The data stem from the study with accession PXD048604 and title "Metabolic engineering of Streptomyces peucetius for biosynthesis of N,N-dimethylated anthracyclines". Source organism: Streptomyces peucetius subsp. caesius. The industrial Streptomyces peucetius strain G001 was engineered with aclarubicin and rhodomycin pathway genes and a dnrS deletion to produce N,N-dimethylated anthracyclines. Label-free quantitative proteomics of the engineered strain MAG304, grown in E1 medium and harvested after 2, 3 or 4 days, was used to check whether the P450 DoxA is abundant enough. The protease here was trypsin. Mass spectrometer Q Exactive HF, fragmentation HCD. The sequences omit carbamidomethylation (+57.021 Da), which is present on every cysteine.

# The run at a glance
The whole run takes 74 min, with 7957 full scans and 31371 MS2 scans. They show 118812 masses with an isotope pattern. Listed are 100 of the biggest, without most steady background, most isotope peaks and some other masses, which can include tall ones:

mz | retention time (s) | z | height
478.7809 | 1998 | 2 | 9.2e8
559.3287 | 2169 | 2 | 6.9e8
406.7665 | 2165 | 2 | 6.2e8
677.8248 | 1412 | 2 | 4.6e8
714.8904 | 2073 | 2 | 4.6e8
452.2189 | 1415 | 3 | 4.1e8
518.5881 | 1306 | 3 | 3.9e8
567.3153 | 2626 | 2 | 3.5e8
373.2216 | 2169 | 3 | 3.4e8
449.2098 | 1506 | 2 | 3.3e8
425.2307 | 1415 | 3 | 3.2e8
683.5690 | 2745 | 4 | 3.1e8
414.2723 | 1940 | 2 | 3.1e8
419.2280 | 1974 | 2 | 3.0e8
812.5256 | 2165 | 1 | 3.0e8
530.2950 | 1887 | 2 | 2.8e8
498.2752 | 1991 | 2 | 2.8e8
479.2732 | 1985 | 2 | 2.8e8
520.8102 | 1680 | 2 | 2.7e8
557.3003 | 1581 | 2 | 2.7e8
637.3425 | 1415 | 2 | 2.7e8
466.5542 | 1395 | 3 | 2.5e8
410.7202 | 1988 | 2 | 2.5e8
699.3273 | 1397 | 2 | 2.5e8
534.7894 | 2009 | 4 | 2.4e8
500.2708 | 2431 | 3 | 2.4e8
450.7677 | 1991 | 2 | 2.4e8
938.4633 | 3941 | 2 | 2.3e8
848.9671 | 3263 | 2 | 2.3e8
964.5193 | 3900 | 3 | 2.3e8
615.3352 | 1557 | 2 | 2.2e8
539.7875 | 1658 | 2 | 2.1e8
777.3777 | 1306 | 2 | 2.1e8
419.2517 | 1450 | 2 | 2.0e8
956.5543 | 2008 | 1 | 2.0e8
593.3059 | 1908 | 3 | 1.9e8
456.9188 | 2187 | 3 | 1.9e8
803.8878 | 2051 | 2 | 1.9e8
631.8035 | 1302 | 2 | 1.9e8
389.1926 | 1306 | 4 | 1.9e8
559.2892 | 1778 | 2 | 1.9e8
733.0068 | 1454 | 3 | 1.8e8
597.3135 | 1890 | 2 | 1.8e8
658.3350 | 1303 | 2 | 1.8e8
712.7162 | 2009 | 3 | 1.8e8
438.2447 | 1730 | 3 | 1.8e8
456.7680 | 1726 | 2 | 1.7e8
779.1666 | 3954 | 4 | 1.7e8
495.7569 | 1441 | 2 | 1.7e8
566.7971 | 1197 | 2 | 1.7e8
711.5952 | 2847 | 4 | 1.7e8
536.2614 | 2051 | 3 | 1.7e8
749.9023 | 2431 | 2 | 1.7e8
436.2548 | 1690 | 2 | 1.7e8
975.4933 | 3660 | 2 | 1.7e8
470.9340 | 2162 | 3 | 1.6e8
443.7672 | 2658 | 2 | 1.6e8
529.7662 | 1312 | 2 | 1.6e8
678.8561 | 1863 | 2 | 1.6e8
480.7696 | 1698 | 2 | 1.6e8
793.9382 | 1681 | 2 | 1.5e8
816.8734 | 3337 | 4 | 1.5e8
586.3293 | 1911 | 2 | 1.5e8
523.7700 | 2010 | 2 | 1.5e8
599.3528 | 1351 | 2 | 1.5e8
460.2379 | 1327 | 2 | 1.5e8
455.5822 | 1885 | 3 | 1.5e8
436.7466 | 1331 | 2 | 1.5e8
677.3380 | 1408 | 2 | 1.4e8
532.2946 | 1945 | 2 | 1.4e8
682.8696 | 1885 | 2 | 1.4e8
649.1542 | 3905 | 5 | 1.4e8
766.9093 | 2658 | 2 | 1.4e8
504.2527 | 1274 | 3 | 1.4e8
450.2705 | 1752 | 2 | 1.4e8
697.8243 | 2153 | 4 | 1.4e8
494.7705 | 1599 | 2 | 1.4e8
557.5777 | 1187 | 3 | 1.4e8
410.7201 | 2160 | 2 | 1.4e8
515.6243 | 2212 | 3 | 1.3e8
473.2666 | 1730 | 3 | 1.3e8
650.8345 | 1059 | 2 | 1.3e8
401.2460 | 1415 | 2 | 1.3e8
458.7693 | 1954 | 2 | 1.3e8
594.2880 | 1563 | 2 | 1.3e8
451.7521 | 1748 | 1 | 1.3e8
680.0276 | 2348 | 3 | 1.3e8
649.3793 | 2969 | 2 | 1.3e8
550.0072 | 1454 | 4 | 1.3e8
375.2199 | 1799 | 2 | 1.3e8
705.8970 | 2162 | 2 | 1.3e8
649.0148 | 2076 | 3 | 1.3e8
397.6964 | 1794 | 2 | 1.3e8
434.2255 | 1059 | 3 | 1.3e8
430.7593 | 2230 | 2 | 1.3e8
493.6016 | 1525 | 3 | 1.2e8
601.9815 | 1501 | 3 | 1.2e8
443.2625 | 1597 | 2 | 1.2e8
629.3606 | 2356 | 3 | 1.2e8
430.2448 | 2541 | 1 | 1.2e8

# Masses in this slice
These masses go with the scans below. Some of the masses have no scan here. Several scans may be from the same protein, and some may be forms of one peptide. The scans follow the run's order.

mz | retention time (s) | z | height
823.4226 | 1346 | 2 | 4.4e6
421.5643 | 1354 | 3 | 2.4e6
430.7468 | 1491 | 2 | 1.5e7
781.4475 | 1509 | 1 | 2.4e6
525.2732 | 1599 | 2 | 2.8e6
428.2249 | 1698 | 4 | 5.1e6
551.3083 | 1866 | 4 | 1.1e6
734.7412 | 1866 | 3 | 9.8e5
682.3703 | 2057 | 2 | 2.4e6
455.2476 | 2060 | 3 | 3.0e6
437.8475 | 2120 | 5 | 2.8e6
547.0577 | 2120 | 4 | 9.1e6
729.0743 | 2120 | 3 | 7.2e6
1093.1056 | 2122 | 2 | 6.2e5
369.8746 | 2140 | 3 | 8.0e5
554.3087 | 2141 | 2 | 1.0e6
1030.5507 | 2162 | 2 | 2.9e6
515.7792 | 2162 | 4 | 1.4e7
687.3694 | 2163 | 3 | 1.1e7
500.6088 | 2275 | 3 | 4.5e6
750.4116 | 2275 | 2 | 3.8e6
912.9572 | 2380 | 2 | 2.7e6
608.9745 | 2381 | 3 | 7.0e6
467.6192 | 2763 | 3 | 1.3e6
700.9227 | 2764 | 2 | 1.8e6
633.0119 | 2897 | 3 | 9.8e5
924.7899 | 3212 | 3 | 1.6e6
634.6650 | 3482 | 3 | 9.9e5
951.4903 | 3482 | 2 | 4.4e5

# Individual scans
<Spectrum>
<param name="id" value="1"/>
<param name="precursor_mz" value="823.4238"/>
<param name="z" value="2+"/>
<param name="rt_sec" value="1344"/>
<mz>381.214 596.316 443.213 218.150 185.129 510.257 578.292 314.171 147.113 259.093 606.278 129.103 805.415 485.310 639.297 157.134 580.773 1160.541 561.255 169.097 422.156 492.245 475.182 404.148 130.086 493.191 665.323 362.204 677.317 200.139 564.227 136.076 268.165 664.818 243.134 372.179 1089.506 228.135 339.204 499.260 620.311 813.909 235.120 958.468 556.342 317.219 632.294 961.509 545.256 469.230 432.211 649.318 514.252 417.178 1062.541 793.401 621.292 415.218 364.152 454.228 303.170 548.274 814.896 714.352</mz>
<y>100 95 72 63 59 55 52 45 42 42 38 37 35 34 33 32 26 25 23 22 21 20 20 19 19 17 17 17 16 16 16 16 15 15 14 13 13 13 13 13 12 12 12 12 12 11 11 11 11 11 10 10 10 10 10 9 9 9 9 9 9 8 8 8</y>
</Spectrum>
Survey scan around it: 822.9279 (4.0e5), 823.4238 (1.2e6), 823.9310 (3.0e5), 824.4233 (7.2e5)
Interpreted peaks: 147.113 -> y1 | 218.150 -> y2 | 317.219 -> y3 | 485.310 -> y5 | 556.342 -> y6 | 961.509 -> y9 | 1062.541 -> y10 | 228.135 -> b3 | 958.468 -> b9 | 1089.506 -> b10 | 545.256 -> b10^2 | 1160.541 -> b11 | 580.773 -> b11^2 | 664.818 -> b13^2 | 714.352 -> b14^2 | 129.103 -> y1-18 | 130.086 -> y1-17 | 665.323 -> y12-17^2 | 200.139 -> a3 | 813.909 -> precursor-18^2 | 268.165 -> internal-PAV | 339.204 -> internal-APAV
Top hit: VAGAFHTHHMAPAVAK via the M+1 peak
Reliability: highly likely
Protein: Malonyl CoA-acyl carrier protein transacylase (OGH68_10880, A0ABY6I4P2)

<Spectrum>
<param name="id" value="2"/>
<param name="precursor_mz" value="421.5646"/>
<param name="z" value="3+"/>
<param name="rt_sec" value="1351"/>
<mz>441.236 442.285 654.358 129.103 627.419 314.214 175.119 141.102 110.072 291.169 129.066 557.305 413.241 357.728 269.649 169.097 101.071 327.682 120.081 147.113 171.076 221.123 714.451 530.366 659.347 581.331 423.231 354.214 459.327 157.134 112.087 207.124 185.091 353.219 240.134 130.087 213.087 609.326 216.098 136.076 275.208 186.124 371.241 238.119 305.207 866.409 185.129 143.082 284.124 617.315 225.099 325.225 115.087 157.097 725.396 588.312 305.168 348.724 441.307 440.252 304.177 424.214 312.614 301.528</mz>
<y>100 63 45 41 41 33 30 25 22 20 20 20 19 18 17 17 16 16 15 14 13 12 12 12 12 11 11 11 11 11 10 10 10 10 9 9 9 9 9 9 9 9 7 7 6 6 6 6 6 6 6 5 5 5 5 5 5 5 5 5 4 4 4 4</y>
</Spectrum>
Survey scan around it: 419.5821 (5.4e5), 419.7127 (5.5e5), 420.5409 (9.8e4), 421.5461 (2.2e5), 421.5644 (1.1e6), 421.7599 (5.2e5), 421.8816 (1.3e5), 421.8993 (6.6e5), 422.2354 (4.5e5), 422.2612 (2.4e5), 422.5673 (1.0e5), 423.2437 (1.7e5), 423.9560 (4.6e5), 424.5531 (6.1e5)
Interpreted peaks: 175.119 -> y1 | 371.241 -> y3 | 186.124 -> y3^2 | 557.305 -> y5 | 654.358 -> y6 | 327.682 -> y6^2 | 725.396 -> y7 | 304.177 -> b2 | 441.236 -> b3 | 221.123 -> b3^2 | 269.649 -> b4^2 | 609.326 -> b5 | 305.168 -> b5^2 | 354.214 -> y3-17 | 424.214 -> b3-17 | 413.241 -> a3 | 581.331 -> a5 | 141.102 -> internal-PA-28 | 169.097 -> internal-PA | 185.091 -> internal-PD-28 | 213.087 -> internal-PD | 284.124 -> internal-APD | 110.072 -> immonium H | 112.087 -> immonium R-17 | 120.081 -> immonium F
Top hit: RFHPAPDAPVR
Reliability: almost certain

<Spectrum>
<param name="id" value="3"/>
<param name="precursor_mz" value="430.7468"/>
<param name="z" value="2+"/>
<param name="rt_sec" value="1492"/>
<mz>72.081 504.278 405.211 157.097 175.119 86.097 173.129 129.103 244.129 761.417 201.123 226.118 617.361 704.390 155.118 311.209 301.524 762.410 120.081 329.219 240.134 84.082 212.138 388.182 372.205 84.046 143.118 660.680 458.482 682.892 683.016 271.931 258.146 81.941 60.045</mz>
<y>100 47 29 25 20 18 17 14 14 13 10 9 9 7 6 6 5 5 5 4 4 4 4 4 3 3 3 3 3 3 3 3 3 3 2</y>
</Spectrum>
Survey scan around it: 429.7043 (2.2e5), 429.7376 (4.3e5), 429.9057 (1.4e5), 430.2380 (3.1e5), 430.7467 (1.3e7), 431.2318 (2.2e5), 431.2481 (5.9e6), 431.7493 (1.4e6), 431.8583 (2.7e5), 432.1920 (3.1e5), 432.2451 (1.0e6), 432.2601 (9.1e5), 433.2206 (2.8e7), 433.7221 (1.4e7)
Interpreted peaks: 175.119 -> y1 | 405.211 -> y3 | 504.278 -> y4 | 617.361 -> y5 | 704.390 -> y6 | 761.417 -> y7 | 157.097 -> b2 | 244.129 -> b3 | 388.182 -> y3-17 | 372.205 -> y7-18^2 | 226.118 -> b3-18 | 129.103 -> a2 | 173.129 -> internal-SL-28 | 201.123 -> internal-SL | 240.134 -> internal-GSL-18 | 258.146 -> internal-GSL | 60.045 -> immonium S | 72.081 -> immonium V | 84.046 -> immonium E-18 | 86.097 -> immonium L/I
Top hit: VGSLVTER
Reliability: almost certain

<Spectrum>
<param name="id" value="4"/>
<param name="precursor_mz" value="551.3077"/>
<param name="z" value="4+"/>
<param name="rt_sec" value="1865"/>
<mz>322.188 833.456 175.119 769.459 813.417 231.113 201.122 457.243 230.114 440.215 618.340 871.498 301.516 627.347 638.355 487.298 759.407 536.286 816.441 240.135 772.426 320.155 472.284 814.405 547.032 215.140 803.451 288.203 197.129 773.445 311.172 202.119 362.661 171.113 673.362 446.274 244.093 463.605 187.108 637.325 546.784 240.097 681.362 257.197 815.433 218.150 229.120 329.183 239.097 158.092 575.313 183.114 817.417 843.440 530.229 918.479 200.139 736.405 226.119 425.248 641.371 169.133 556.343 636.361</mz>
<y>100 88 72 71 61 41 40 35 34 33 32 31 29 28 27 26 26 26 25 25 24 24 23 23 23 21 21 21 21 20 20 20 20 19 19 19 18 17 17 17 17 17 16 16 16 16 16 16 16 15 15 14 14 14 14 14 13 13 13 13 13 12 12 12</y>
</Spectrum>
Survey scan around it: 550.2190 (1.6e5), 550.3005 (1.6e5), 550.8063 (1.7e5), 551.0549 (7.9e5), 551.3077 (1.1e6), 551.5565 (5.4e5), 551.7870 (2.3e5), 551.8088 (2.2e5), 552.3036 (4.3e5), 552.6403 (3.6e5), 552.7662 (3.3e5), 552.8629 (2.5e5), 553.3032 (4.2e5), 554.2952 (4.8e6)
Interpreted peaks: 175.119 -> y1 | 288.203 -> y2 | 536.286 -> y4 | 736.405 -> y6 | 833.456 -> y7 | 638.355 -> y11^2 | 463.605 -> y12^3 | 816.441 -> y15^2 | 200.139 -> b2 | 329.183 -> b3 | 457.243 -> b4 | 229.120 -> b4^2 | 627.347 -> b6 | 813.417 -> b8 | 158.092 -> y1-17 | 618.340 -> y5-17 | 769.459 -> y7-64 | 815.433 -> y7-18 | 183.114 -> b2-17 | 311.172 -> b3-18 | 440.215 -> b4-17 | 681.362 -> b7-17 | 244.093 -> internal-GAD
Top hit: KAEQLGADLGEKKPTVTM[+15.9949]LR via the M+1 peak
Reliability: almost certain

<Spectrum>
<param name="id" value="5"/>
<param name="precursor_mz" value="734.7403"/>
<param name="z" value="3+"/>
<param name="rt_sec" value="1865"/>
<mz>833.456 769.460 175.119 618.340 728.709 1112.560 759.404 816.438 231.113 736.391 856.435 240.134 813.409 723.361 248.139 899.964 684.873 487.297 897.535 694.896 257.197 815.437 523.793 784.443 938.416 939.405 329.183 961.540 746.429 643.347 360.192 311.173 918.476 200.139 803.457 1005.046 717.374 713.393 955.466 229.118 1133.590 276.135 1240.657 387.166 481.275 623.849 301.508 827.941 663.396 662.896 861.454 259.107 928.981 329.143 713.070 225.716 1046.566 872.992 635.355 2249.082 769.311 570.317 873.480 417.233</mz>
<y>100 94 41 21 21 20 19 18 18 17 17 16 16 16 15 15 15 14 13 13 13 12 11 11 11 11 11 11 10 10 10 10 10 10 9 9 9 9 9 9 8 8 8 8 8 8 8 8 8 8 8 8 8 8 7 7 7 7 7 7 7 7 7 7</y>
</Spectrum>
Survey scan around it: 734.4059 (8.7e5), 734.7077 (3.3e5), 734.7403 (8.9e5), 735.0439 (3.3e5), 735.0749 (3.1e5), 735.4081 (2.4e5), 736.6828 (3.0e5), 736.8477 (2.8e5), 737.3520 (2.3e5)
Interpreted peaks: 175.119 -> y1 | 635.355 -> y5 | 736.391 -> y6 | 833.456 -> y7 | 417.233 -> y7^2 | 961.540 -> y8 | 481.275 -> y8^2 | 694.896 -> y12^2 | 816.438 -> y15^2 | 872.992 -> y16^2 | 200.139 -> b2 | 329.183 -> b3 | 570.317 -> b5 | 813.409 -> b8 | 1112.560 -> b11 | 1240.657 -> b12 | 684.873 -> b13^2 | 618.340 -> y5-17 | 360.192 -> y6-17^2 | 769.460 -> y7-64 | 815.437 -> y7-18 | 662.896 -> y12-64^2 | 784.443 -> y15-64^2 | 311.173 -> b3-18 | 1005.046 -> b19-18^2 | 713.070 -> precursor-64^3 | 229.118 -> internal-DL | 257.197 -> internal-KK | 329.143 -> internal-AEQ | 663.396 -> y12-64^2 M+1
Top hit: KAEQLGADLGEKKPTVTM[+15.9949]LR via the M+1 peak
Reliability: almost certain

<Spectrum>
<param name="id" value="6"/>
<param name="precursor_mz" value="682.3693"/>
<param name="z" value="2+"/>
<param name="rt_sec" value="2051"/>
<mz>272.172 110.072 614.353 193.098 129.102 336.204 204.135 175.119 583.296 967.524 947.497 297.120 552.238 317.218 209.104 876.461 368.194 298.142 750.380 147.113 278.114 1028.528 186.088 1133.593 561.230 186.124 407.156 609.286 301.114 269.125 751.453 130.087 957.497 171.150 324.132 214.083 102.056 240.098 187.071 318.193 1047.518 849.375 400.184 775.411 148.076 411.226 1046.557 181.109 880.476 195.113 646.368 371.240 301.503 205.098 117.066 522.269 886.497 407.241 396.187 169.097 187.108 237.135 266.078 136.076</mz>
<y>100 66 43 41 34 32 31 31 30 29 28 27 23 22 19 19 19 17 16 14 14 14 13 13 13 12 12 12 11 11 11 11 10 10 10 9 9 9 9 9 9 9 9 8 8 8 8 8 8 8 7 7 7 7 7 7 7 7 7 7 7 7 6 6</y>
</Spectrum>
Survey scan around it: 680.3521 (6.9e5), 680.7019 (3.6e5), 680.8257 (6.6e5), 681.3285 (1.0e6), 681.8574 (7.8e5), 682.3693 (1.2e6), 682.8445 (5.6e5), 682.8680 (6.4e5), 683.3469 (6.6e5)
Interpreted peaks: 147.113 -> y1 | 204.135 -> y2 | 317.218 -> y3 | 614.353 -> y6 | 957.497 -> y9 | 1028.528 -> y10 | 583.296 -> y11^2 | 336.204 -> b3 | 407.241 -> b4 | 522.269 -> b5 | 750.380 -> b7 | 1047.518 -> b10 | 129.102 -> y1-18 | 130.087 -> y1-17 | 186.124 -> y2-18 | 187.108 -> y2-17 | 318.193 -> b3-18 | 171.150 -> a2 | 298.142 -> internal-PAE | 324.132 -> internal-HAD | 411.226 -> internal-PAEI | 102.056 -> immonium E | 110.072 -> immonium H
Top hit: VVHADIDPAEIGK
Reliability: almost certain

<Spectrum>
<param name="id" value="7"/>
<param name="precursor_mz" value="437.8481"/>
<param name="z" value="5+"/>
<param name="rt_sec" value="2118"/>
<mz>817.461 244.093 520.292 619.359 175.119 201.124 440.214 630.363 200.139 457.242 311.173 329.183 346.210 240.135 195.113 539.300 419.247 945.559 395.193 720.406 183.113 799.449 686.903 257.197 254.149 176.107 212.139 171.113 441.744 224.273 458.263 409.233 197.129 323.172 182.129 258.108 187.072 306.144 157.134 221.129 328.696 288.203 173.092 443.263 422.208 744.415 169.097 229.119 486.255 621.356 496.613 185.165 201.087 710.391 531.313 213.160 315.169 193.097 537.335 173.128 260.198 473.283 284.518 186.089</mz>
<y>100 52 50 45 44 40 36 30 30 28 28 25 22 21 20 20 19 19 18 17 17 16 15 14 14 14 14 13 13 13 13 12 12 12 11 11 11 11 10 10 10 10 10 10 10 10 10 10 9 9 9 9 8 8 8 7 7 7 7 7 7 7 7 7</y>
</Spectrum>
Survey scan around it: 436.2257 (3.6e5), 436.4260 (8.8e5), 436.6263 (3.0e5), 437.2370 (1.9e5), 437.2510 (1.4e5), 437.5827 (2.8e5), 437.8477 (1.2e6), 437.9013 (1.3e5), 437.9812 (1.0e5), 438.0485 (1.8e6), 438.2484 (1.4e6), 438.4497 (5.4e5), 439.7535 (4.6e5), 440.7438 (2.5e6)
Interpreted peaks: 175.119 -> y1 | 288.203 -> y2 | 419.247 -> y3 | 520.292 -> y4 | 619.359 -> y5 | 720.406 -> y6 | 817.461 -> y7 | 409.233 -> y7^2 | 945.559 -> y8 | 473.283 -> y8^2 | 537.335 -> y9^2 | 630.363 -> y11^2 | 686.903 -> y12^2 | 744.415 -> y13^2 | 496.613 -> y13^3 | 539.300 -> y15^3 | 200.139 -> b2 | 329.183 -> b3 | 457.242 -> b4 | 799.449 -> y7-18 | 621.356 -> y11-18^2 | 182.129 -> b2-18 | 183.113 -> b2-17 | 311.173 -> b3-18 | 440.214 -> b4-17 | 171.113 -> internal-LG | 173.092 -> internal-AE-28 | 173.128 -> internal-TV-28 | 187.072 -> internal-AD | 201.087 -> internal-AE | 201.124 -> internal-TV | 229.119 -> internal-DL | 244.093 -> internal-GAD | 257.197 -> internal-KK | 258.108 -> internal-EQ | 315.169 -> internal-GEK | 443.263 -> internal-GEKK
Top hit: KAEQLGADLGEKKPTVTMLR
Reliability: almost certain

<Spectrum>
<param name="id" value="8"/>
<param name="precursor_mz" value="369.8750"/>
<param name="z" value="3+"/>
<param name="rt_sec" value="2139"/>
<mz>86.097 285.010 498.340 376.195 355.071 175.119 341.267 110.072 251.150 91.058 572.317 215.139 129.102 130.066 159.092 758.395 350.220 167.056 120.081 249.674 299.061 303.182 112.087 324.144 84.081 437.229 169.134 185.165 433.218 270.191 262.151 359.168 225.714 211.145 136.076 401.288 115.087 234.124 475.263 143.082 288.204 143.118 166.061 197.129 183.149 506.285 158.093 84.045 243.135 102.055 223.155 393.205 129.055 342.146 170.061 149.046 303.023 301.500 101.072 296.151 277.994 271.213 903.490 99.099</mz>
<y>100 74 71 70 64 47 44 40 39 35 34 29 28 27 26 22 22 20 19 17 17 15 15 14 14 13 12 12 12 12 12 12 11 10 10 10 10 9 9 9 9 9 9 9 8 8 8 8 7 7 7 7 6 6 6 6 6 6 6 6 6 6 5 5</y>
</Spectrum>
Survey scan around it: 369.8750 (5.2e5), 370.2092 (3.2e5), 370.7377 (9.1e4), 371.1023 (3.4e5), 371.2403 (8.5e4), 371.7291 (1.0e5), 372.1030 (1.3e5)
Interpreted peaks: 175.119 -> y1 | 262.151 -> y2 | 376.195 -> y3 | 475.263 -> y4 | 572.317 -> y5 | 758.395 -> y6 | 350.220 -> b3 | 158.093 -> y1-17 | 359.168 -> y3-17 | 185.165 -> a2 | 437.229 -> internal-LHW | 86.097 -> immonium L/I | 110.072 -> immonium H | 112.087 -> immonium R-17 | 159.092 -> immonium W
Top hit: VLHWPVNSR
Reliability: almost certain
Protein: AAA family ATPase (OGH68_29940, A0ABY6IE45)

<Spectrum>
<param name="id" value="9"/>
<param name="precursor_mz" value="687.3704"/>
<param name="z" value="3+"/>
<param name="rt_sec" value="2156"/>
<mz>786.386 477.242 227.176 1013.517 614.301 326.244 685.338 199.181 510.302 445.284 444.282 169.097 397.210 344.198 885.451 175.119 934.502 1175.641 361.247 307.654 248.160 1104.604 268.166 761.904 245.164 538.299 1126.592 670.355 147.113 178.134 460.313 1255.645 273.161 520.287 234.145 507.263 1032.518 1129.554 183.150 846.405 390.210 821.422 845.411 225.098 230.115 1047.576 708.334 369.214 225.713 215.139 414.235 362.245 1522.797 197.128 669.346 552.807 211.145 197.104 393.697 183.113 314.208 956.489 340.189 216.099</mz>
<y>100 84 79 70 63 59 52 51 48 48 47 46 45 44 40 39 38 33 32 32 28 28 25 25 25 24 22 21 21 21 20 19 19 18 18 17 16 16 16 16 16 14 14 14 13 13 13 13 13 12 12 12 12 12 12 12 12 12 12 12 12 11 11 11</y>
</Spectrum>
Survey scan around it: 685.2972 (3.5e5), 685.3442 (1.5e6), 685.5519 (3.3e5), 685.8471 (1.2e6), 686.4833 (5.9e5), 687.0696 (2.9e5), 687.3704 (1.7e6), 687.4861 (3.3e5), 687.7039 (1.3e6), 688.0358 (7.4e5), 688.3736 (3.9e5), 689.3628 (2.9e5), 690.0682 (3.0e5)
Interpreted peaks: 175.119 -> y1 | 390.210 -> y4 | 477.242 -> y5 | 614.301 -> y6 | 307.654 -> y6^2 | 685.338 -> y7 | 786.386 -> y8 | 393.697 -> y8^2 | 885.451 -> y9 | 956.489 -> y10 | 1013.517 -> y11 | 507.263 -> y11^2 | 1126.592 -> y12 | 1255.645 -> y13 | 1522.797 -> y16 | 761.904 -> y16^2 | 227.176 -> b2 | 314.208 -> b3 | 538.299 -> b5 | 934.502 -> b9 | 1047.576 -> b10 | 1104.604 -> b11 | 552.807 -> b11^2 | 1175.641 -> b12 | 669.346 -> y14-17^2 | 821.422 -> y17-18^2 | 520.287 -> b5-18 | 199.181 -> a2 | 510.302 -> a5 | 169.097 -> internal-PA | 197.104 -> internal-SH-28 | 216.099 -> internal-SAG | 225.098 -> internal-SH | 268.166 -> internal-PAV | 397.210 -> internal-PAVE
Top hit: LLSSHPAVEIGAVTAHSSAGR
Reliability: almost certain

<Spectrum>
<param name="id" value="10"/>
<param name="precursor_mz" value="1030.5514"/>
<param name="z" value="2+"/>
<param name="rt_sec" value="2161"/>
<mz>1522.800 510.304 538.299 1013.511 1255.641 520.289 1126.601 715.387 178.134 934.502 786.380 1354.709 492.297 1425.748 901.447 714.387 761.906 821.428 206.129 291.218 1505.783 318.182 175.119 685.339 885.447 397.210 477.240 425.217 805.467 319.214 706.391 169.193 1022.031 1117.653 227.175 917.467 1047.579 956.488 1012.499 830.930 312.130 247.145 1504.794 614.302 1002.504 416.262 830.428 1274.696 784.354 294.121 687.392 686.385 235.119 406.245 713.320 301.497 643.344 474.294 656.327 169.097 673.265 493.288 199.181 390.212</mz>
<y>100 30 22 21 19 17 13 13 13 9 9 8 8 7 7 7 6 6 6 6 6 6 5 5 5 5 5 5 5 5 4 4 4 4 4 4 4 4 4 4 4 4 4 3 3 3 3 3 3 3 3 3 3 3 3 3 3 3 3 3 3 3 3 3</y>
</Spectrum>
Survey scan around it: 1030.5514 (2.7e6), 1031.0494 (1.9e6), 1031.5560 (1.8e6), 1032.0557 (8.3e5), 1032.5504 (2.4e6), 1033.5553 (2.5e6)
The same neutral mass as scan 9, in a different charge state and at about the same time. Shared peaks include that scan's y8, y9, y10, y11, y12, y13, y16 and y16^2.
Interpreted peaks: 175.119 -> y1 | 390.212 -> y4 | 477.240 -> y5 | 614.302 -> y6 | 685.339 -> y7 | 786.380 -> y8 | 885.447 -> y9 | 956.488 -> y10 | 1013.511 -> y11 | 1126.601 -> y12 | 1255.641 -> y13 | 1354.709 -> y14 | 1425.748 -> y15 | 1522.800 -> y16 | 761.906 -> y16^2 | 830.428 -> y17^2 | 917.467 -> y19^2 | 227.175 -> b2 | 538.299 -> b5 | 706.391 -> b7 | 805.467 -> b8 | 934.502 -> b9 | 1047.579 -> b10 | 1274.696 -> b13 | 1504.794 -> y16-18 | 1505.783 -> y16-17 | 821.428 -> y17-18^2 | 520.289 -> b5-18 | 199.181 -> a2 | 510.304 -> a5 | 1022.031 -> precursor-17^2 | 169.097 -> internal-PA | 235.119 -> internal-HP | 294.121 -> internal-SSH-18 | 312.130 -> internal-SSH | 397.210 -> internal-PAVE | 425.217 -> internal-LSSH | 830.930 -> y17^2 M+1
Top hit: LLSSHPAVEIGAVTAHSSAGR
Reliability: almost certain

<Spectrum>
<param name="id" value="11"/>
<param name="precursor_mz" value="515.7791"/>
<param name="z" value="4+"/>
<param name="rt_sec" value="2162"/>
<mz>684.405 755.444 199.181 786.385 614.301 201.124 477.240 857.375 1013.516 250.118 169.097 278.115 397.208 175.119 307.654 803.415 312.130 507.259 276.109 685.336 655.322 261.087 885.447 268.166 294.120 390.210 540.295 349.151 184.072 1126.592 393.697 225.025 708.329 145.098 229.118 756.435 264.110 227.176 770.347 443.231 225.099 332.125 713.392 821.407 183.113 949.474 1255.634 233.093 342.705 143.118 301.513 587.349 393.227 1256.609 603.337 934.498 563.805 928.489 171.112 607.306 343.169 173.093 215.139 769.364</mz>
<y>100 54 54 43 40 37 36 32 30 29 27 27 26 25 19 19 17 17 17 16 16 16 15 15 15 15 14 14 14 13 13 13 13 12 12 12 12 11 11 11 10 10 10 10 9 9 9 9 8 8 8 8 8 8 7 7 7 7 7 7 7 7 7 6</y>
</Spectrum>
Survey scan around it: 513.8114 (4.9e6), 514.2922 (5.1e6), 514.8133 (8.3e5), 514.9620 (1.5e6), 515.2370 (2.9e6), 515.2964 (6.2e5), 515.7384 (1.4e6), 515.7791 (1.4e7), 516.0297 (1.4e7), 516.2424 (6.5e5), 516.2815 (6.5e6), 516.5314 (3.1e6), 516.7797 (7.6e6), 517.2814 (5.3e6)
The same neutral mass as scan 10, in a different charge state and at about the same time. The peaks in common include scan 10's y5, y6, y7, y8, y9, y11, y12 and y13.
Interpreted peaks: 175.119 -> y1 | 390.210 -> y4 | 477.240 -> y5 | 614.301 -> y6 | 307.654 -> y6^2 | 685.336 -> y7 | 343.169 -> y7^2 | 229.118 -> y7^3 | 786.385 -> y8 | 393.697 -> y8^2 | 885.447 -> y9 | 443.231 -> y9^2 | 1013.516 -> y11 | 507.259 -> y11^2 | 1126.592 -> y12 | 563.805 -> y12^2 | 1255.634 -> y13 | 227.176 -> b2 | 934.498 -> b9 | 769.364 -> y8-17 | 199.181 -> a2 | 268.166 -> internal-PAV | 294.120 -> internal-SSH-18 | 312.130 -> internal-SSH | 397.208 -> internal-PAVE
Top hit: LLSSHPAVEIGAVTAHSSAGR
Reliability: more likely than not
Next best: LLTSHPGVEIGAVTAHSSAGR (less likely)
Likely co-fragmented peptide: NYAPLEAVR, charge 2, m/z 516.78; its peaks: 278.115 -> b2 | 349.151 -> b3 | 587.349 -> y5 | 684.405 -> y6 | 755.444 -> y7

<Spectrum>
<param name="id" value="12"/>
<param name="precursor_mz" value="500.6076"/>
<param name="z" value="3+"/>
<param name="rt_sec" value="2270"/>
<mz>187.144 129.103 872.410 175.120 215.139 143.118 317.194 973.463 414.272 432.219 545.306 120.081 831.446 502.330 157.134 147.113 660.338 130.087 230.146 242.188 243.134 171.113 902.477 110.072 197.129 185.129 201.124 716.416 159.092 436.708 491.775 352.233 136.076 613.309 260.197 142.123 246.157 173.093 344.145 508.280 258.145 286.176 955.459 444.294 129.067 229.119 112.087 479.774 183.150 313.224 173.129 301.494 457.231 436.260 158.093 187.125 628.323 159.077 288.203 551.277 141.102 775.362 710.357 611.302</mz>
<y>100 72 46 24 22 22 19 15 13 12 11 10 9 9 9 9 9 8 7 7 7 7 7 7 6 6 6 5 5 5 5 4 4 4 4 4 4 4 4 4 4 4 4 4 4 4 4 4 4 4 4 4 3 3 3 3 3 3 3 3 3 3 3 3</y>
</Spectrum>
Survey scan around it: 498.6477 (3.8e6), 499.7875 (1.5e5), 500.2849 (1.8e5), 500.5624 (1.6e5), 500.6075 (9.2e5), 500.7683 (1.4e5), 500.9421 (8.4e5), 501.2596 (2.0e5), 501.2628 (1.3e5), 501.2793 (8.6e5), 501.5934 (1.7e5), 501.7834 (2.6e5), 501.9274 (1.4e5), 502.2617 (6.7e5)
Interpreted peaks: 175.120 -> y1 | 246.157 -> y2 | 317.194 -> y3 | 432.219 -> y4 | 545.306 -> y5 | 660.338 -> y6 | 775.362 -> y7 | 872.410 -> y8 | 436.708 -> y8^2 | 973.463 -> y9 | 551.277 -> y10^2 | 215.139 -> b2 | 286.176 -> b3 | 158.093 -> y1-17 | 955.459 -> y9-18 | 197.129 -> b2-18 | 187.144 -> a2 | 157.134 -> internal-LA-28 | 185.129 -> internal-LA | 201.124 -> internal-DL-28 | 229.119 -> internal-DL | 242.188 -> internal-LK | 313.224 -> internal-ALK | 344.145 -> internal-DDL | 414.272 -> internal-ALKT | 112.087 -> immonium R-17
Top hit: TLALKTPDDLDAAR
Reliability: almost certain
Protein: Malonyl CoA-acyl carrier protein transacylase (OGH68_10880, A0ABY6I4P2)

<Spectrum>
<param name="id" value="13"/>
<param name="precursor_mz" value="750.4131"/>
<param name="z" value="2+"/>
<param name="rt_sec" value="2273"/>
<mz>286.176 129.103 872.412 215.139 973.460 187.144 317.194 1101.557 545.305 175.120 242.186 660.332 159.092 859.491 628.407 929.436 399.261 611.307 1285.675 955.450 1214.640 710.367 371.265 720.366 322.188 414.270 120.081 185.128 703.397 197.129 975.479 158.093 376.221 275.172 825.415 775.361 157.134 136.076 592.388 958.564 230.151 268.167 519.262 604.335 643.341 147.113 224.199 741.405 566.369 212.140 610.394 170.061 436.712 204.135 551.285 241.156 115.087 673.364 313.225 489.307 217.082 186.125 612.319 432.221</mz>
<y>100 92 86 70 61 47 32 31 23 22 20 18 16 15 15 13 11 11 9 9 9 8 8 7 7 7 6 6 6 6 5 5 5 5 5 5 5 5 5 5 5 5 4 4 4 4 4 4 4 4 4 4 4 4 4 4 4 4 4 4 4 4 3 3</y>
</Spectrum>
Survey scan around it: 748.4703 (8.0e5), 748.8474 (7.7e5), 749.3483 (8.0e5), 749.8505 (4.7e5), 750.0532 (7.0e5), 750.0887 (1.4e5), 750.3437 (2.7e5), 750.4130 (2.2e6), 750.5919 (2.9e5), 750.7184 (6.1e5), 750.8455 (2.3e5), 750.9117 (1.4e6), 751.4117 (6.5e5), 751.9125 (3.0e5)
Same neutral mass as scan 12, at another charge and at about the same time. The peaks in common include scan 12's y4, y5, y6, y7, y8, y8^2, y9 and y10^2.
Interpreted peaks: 175.120 -> y1 | 317.194 -> y3 | 432.221 -> y4 | 545.305 -> y5 | 660.332 -> y6 | 775.361 -> y7 | 872.412 -> y8 | 436.712 -> y8^2 | 973.460 -> y9 | 1101.557 -> y10 | 551.285 -> y10^2 | 1214.640 -> y11 | 1285.675 -> y12 | 643.341 -> y12^2 | 215.139 -> b2 | 286.176 -> b3 | 399.261 -> b4 | 628.407 -> b6 | 158.093 -> y1-17 | 955.450 -> y9-18 | 197.129 -> b2-18 | 268.167 -> b3-18 | 610.394 -> b6-18 | 187.144 -> a2 | 371.265 -> a4 | 741.405 -> precursor-18^2 | 157.134 -> internal-LA-28 | 185.128 -> internal-LA | 212.140 -> internal-KT-18 | 230.151 -> internal-KT | 242.186 -> internal-LK | 313.225 -> internal-ALK | 414.270 -> internal-ALKT
Top hit: TLALKTPDDLDAAR
Reliability: highly likely
Protein: Malonyl CoA-acyl carrier protein transacylase (OGH68_10880, A0ABY6I4P2)

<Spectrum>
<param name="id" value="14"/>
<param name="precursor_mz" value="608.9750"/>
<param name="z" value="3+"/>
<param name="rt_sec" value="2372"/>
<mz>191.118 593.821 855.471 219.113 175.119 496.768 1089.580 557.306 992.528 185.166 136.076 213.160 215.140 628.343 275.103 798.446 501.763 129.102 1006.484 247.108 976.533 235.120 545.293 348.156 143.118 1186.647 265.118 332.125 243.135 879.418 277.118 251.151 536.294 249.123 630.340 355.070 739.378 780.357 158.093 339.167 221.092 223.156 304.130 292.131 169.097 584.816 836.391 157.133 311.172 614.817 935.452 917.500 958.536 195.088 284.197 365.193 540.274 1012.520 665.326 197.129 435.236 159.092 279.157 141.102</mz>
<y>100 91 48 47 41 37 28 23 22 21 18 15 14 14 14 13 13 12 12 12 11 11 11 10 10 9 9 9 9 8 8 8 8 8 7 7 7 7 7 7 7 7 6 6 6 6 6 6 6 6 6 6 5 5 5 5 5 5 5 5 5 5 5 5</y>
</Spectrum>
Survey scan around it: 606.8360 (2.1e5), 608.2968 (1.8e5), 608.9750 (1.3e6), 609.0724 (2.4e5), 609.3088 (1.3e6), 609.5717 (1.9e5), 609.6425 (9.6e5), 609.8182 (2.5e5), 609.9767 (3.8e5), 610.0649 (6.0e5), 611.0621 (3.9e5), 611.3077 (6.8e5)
Interpreted peaks: 175.119 -> y1 | 557.306 -> y5 | 279.157 -> y5^2 | 628.343 -> y6 | 798.446 -> y8 | 855.471 -> y9 | 992.528 -> y10 | 496.768 -> y10^2 | 1089.580 -> y11 | 545.293 -> y11^2 | 593.821 -> y12^2 | 739.378 -> y15^2 | 219.113 -> b2 | 348.156 -> b3 | 158.093 -> y1-17 | 540.274 -> y5-17 | 536.294 -> y11-18^2 | 584.816 -> y12-18^2 | 191.118 -> a2 | 141.102 -> internal-AP-28 | 169.097 -> internal-AP | 195.088 -> internal-HG | 221.092 -> internal-YG | 235.120 -> internal-PH | 249.123 -> internal-FE-28 | 277.118 -> internal-FE | 292.131 -> internal-YGA | 365.193 -> internal-HGGI | 136.076 -> immonium Y
Top hit: AFEYGAPPHGGIAPGIDR
Reliability: almost certain

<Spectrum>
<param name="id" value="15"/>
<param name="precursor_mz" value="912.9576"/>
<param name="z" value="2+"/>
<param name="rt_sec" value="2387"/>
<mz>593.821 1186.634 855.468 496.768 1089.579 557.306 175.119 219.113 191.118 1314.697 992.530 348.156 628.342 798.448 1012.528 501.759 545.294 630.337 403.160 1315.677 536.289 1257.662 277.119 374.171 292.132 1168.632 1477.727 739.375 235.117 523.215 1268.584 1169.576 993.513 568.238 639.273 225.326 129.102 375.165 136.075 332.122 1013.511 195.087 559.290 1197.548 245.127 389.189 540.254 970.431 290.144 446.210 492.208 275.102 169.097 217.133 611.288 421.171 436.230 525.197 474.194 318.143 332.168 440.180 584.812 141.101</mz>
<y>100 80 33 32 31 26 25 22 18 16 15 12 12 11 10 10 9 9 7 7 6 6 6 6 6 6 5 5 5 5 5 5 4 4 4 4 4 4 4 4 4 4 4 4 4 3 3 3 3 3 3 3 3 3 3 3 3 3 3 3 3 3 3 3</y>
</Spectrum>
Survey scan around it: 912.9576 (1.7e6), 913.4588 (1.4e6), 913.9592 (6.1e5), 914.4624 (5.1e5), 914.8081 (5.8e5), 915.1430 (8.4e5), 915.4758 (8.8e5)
The same neutral mass as scan 14, in a different charge state and at about the same time. The peaks in common include scan 14's y8, y9, y10, y10^2, y11, y11^2, y12^2 and y15^2.
Interpreted peaks: 175.119 -> y1 | 290.144 -> y2 | 557.306 -> y5 | 628.342 -> y6 | 798.448 -> y8 | 855.468 -> y9 | 992.530 -> y10 | 496.768 -> y10^2 | 1089.579 -> y11 | 545.294 -> y11^2 | 1186.634 -> y12 | 593.821 -> y12^2 | 1257.662 -> y13 | 1314.697 -> y14 | 739.375 -> y15^2 | 219.113 -> b2 | 348.156 -> b3 | 568.238 -> b5 | 639.273 -> b6 | 536.289 -> y11-18^2 | 1168.632 -> y12-18 | 584.812 -> y12-18^2 | 191.118 -> a2 | 141.101 -> internal-AP-28 | 169.097 -> internal-AP | 195.087 -> internal-HG | 235.117 -> internal-PH | 277.119 -> internal-FE | 292.132 -> internal-YGA | 421.171 -> internal-EYGA | 440.180 -> internal-FEY | 136.075 -> immonium Y
Top hit: AFEYGAPPHGGIAPGIDR
Reliability: almost certain

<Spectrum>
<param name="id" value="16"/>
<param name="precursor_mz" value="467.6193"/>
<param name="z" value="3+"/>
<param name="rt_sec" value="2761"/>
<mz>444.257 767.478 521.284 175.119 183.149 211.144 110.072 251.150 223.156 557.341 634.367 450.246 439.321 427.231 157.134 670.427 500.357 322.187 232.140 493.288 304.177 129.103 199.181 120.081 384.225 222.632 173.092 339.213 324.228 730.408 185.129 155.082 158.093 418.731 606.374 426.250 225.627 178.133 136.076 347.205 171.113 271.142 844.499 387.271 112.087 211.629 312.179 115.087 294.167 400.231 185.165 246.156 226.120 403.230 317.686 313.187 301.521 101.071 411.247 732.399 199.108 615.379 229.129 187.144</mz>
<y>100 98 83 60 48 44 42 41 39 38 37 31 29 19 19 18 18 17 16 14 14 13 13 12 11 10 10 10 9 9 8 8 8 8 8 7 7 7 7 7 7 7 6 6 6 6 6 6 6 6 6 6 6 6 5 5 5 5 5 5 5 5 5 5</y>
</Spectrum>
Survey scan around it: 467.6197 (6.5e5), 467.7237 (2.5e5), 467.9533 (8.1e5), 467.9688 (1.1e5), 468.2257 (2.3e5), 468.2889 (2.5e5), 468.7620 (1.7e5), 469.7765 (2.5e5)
Interpreted peaks: 175.119 -> y1 | 246.156 -> y2 | 347.205 -> y3 | 444.257 -> y4 | 222.632 -> y4^2 | 557.341 -> y5 | 670.427 -> y6 | 767.478 -> y7 | 251.150 -> b2 | 322.187 -> b3 | 450.246 -> b4 | 225.627 -> b4^2 | 521.284 -> b5 | 634.367 -> b6 | 317.686 -> b6^2 | 844.499 -> b8 | 158.093 -> y1-17 | 229.129 -> y2-17 | 426.250 -> y4-18 | 427.231 -> y4-17 | 304.177 -> b3-18 | 223.156 -> a2 | 493.288 -> a5 | 606.374 -> a6 | 155.082 -> internal-TA-18 | 157.134 -> internal-IA-28 | 171.113 -> internal-PT-28 | 173.092 -> internal-TA | 183.149 -> internal-LP-28 | 185.129 -> internal-IA | 199.108 -> internal-PT | 211.144 -> internal-LP | 271.142 -> internal-AQA | 313.187 -> internal-IAQ | 324.228 -> internal-LPL | 384.225 -> internal-IAQA | 101.071 -> immonium Q | 110.072 -> immonium H | 112.087 -> immonium R-17
Top hit: HIAQALPLLPTAR
Reliability: almost certain

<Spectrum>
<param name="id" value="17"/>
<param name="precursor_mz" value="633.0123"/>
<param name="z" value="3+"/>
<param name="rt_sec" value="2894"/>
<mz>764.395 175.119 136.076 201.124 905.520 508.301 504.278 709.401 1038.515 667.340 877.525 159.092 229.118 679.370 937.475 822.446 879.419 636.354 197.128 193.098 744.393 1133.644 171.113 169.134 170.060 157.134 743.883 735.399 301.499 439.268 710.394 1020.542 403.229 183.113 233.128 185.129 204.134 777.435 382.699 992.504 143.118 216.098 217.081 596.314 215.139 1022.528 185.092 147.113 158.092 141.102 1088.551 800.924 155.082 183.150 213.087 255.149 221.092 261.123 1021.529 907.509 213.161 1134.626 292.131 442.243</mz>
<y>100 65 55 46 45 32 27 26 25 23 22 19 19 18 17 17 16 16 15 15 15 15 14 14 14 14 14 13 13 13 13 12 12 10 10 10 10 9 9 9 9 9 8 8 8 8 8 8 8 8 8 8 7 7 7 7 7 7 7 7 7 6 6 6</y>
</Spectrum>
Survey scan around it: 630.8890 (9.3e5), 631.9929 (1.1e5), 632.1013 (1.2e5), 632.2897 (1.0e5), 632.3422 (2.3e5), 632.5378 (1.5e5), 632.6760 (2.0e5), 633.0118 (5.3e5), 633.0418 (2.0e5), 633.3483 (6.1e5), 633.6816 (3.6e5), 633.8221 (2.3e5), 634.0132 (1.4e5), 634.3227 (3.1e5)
Interpreted peaks: 175.119 -> y1 | 403.229 -> y3 | 504.278 -> y4 | 667.340 -> y5 | 764.395 -> y6 | 382.699 -> y6^2 | 879.419 -> y7 | 992.504 -> y8 | 229.118 -> b2 | 442.243 -> b4 | 709.401 -> b7 | 905.520 -> b9 | 158.092 -> y1-17 | 201.124 -> a2 | 877.525 -> a9 | 143.118 -> internal-IG-28 | 155.082 -> internal-GP | 169.134 -> internal-PV-28 | 171.113 -> internal-IG | 185.092 -> internal-DP-28 | 197.128 -> internal-PV | 213.087 -> internal-DP | 213.161 -> internal-VI | 215.139 -> internal-TI | 233.128 -> internal-PY-28 | 261.123 -> internal-PY | 136.076 -> immonium Y
Top hit: LDGRPIGPVIDPYTIDR
Reliability: almost certain

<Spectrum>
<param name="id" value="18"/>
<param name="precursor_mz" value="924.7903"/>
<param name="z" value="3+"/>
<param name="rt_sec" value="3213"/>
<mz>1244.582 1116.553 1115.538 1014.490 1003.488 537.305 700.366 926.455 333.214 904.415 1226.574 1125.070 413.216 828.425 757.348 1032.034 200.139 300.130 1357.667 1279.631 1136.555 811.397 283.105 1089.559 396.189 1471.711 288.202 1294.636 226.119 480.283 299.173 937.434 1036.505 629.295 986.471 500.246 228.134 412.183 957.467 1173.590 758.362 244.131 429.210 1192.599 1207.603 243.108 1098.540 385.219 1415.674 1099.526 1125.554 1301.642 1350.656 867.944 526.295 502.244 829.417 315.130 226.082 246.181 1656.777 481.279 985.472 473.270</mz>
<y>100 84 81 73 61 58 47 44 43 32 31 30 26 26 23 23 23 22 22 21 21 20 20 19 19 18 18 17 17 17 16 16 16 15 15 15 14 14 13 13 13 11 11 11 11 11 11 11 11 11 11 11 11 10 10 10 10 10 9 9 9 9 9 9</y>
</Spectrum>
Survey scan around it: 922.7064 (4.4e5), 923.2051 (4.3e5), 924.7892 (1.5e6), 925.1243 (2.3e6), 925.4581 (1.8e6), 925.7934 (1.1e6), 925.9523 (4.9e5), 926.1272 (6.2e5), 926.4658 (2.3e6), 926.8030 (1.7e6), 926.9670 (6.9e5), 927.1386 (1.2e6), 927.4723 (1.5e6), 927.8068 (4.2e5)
Interpreted peaks: 246.181 -> y2 | 333.214 -> y3 | 480.283 -> y4 | 537.305 -> y5 | 700.366 -> y6 | 828.425 -> y7 | 957.467 -> y8 | 1014.490 -> y9 | 1115.538 -> y10 | 1244.582 -> y11 | 1357.667 -> y12 | 1471.711 -> y13 | 1656.777 -> y15 | 244.131 -> b2 | 429.210 -> b4 | 500.246 -> b5 | 629.295 -> b6 | 757.348 -> b7 | 904.415 -> b8 | 1003.488 -> b9 | 502.244 -> b9^2 | 1173.590 -> b11 | 1301.642 -> b12 | 829.417 -> b15^2 | 811.397 -> y7-17 | 1226.574 -> y11-18 | 926.455 -> y17-17^2 | 226.119 -> b2-18 | 412.183 -> b4-17 | 985.472 -> b9-18 | 200.139 -> internal-KA | 228.134 -> internal-NI | 243.108 -> internal-QN | 299.173 -> internal-LGQ | 300.130 -> internal-GQN | 315.130 -> internal-NAE | 385.219 -> internal-KANA | 413.216 -> internal-LGQN
Top hit: DKANAEQFVLGQNIETGEQYGFSVK
Reliability: almost certain

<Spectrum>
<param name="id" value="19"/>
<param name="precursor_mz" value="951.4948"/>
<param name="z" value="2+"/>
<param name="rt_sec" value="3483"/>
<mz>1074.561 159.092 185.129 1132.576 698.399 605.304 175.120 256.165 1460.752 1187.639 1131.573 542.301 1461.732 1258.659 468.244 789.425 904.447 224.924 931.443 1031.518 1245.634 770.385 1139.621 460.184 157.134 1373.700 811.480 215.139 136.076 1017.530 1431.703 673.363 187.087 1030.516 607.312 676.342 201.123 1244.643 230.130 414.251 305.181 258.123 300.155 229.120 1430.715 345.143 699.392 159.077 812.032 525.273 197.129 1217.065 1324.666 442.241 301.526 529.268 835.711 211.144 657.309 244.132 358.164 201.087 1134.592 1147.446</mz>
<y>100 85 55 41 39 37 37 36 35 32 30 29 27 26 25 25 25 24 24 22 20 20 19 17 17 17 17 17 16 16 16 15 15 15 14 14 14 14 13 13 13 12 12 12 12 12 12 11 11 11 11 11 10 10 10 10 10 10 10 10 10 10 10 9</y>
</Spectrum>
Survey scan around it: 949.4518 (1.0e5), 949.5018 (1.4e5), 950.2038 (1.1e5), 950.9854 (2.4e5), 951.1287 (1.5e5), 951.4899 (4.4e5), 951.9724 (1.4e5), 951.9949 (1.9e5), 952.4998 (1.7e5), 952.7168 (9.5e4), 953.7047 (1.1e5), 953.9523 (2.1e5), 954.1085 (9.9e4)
Interpreted peaks: 305.181 -> y3 | 468.244 -> y4 | 605.304 -> y5 | 676.342 -> y6 | 789.425 -> y7 | 904.447 -> y8 | 1017.530 -> y9 | 1074.561 -> y10 | 1187.639 -> y11 | 1258.659 -> y12 | 1373.700 -> y13 | 1460.752 -> y14 | 185.129 -> b2 | 256.165 -> b3 | 442.241 -> b4 | 529.268 -> b5 | 157.134 -> a2 | 414.251 -> a4 | 159.077 -> internal-GT | 201.123 -> internal-LD-28 | 229.120 -> internal-LD | 230.130 -> internal-AW-28 | 258.123 -> internal-AW | 300.155 -> internal-DAI | 460.184 -> internal-AWSD | 136.076 -> immonium Y | 159.092 -> immonium W
Top hit: IAAWSDAIGLDLAHYGTK
Reliability: almost certain
Protein: Malonyl CoA-acyl carrier protein transacylase (OGH68_10880, A0ABY6I4P2)

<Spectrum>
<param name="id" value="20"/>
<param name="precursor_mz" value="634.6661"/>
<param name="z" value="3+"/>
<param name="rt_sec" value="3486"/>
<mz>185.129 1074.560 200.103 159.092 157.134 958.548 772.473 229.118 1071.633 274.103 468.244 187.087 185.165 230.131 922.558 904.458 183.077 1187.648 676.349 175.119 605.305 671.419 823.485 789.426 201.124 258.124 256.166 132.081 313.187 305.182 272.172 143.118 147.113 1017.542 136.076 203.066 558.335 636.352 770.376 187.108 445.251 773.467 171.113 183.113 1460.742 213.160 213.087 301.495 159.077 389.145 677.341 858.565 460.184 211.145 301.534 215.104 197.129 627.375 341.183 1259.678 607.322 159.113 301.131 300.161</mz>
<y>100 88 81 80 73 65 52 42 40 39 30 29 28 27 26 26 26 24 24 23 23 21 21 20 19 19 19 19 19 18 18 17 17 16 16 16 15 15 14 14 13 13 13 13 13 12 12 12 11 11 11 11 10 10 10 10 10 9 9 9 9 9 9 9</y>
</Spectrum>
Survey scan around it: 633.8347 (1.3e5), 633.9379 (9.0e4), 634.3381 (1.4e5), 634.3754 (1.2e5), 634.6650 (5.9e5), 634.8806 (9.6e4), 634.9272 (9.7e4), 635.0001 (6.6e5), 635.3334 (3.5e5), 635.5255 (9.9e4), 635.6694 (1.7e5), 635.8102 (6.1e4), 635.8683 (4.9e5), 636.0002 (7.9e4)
Same neutral mass as scan 19, in a different charge state and at about the same time. Recurring here: that scan's y5, y6, y7, y8, y9, y10, y11 and y14.
Interpreted peaks: 147.113 -> y1 | 305.182 -> y3 | 468.244 -> y4 | 605.305 -> y5 | 676.349 -> y6 | 789.426 -> y7 | 904.458 -> y8 | 1017.542 -> y9 | 1074.560 -> y10 | 1187.648 -> y11 | 1460.742 -> y14 | 185.129 -> b2 | 256.166 -> b3 | 157.134 -> a2 | 274.103 -> internal-SDA | 389.145 -> internal-WSD | 460.184 -> internal-AWSD | 136.076 -> immonium Y | 159.092 -> immonium W
Top hit: IAAWSDAIGLDLAHYGTK
Reliability: almost certain
Protein: Malonyl CoA-acyl carrier protein transacylase (OGH68_10880, A0ABY6I4P2)

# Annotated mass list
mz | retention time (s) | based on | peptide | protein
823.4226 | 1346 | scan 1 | VAGAFHTHHMAPAVAK via the M+1 peak | Malonyl CoA-acyl carrier protein transacylase (A0ABY6I4P2)
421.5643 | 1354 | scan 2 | RFHPAPDAPVR | -
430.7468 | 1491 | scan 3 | VGSLVTER | -
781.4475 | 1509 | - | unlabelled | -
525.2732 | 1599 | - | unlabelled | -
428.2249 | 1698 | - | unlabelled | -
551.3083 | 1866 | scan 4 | KAEQLGADLGEKKPTVTM[+15.9949]LR via the M+1 peak | -
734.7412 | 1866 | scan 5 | KAEQLGADLGEKKPTVTM[+15.9949]LR via the M+1 peak | -
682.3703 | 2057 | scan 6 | VVHADIDPAEIGK | -
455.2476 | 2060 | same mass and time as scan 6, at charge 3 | VVHADIDPAEIGK | -
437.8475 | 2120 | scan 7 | KAEQLGADLGEKKPTVTMLR | -
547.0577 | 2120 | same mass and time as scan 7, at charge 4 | KAEQLGADLGEKKPTVTMLR | -
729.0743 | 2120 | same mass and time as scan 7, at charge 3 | KAEQLGADLGEKKPTVTMLR | -
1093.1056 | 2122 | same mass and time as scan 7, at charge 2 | KAEQLGADLGEKKPTVTMLR | -
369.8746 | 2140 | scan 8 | VLHWPVNSR | AAA family ATPase (A0ABY6IE45)
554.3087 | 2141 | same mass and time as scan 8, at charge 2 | VLHWPVNSR | AAA family ATPase (A0ABY6IE45)
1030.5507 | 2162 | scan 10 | LLSSHPAVEIGAVTAHSSAGR | -
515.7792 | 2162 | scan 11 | LLSSHPAVEIGAVTAHSSAGR (uncertain) | -
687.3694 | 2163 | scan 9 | LLSSHPAVEIGAVTAHSSAGR | -
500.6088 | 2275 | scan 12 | TLALKTPDDLDAAR | Malonyl CoA-acyl carrier protein transacylase (A0ABY6I4P2)
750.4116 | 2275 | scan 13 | TLALKTPDDLDAAR | Malonyl CoA-acyl carrier protein transacylase (A0ABY6I4P2)
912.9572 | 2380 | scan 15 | AFEYGAPPHGGIAPGIDR | -
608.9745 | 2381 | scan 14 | AFEYGAPPHGGIAPGIDR | -
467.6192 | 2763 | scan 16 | HIAQALPLLPTAR | -
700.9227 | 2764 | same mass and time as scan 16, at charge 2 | HIAQALPLLPTAR | -
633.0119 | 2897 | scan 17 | LDGRPIGPVIDPYTIDR | -
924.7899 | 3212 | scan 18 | DKANAEQFVLGQNIETGEQYGFSVK | -
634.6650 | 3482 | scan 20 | IAAWSDAIGLDLAHYGTK | Malonyl CoA-acyl carrier protein transacylase (A0ABY6I4P2)
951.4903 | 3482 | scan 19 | IAAWSDAIGLDLAHYGTK | Malonyl CoA-acyl carrier protein transacylase (A0ABY6I4P2)

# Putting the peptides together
- Scans 1, 12, 13, 19 and 20: 3 peptides of Malonyl CoA-acyl carrier protein transacylase (OGH68_10880, A0ABY6I4P2). These scans cover residues 30-47, 185-200 and 283-296 of its 305 residues.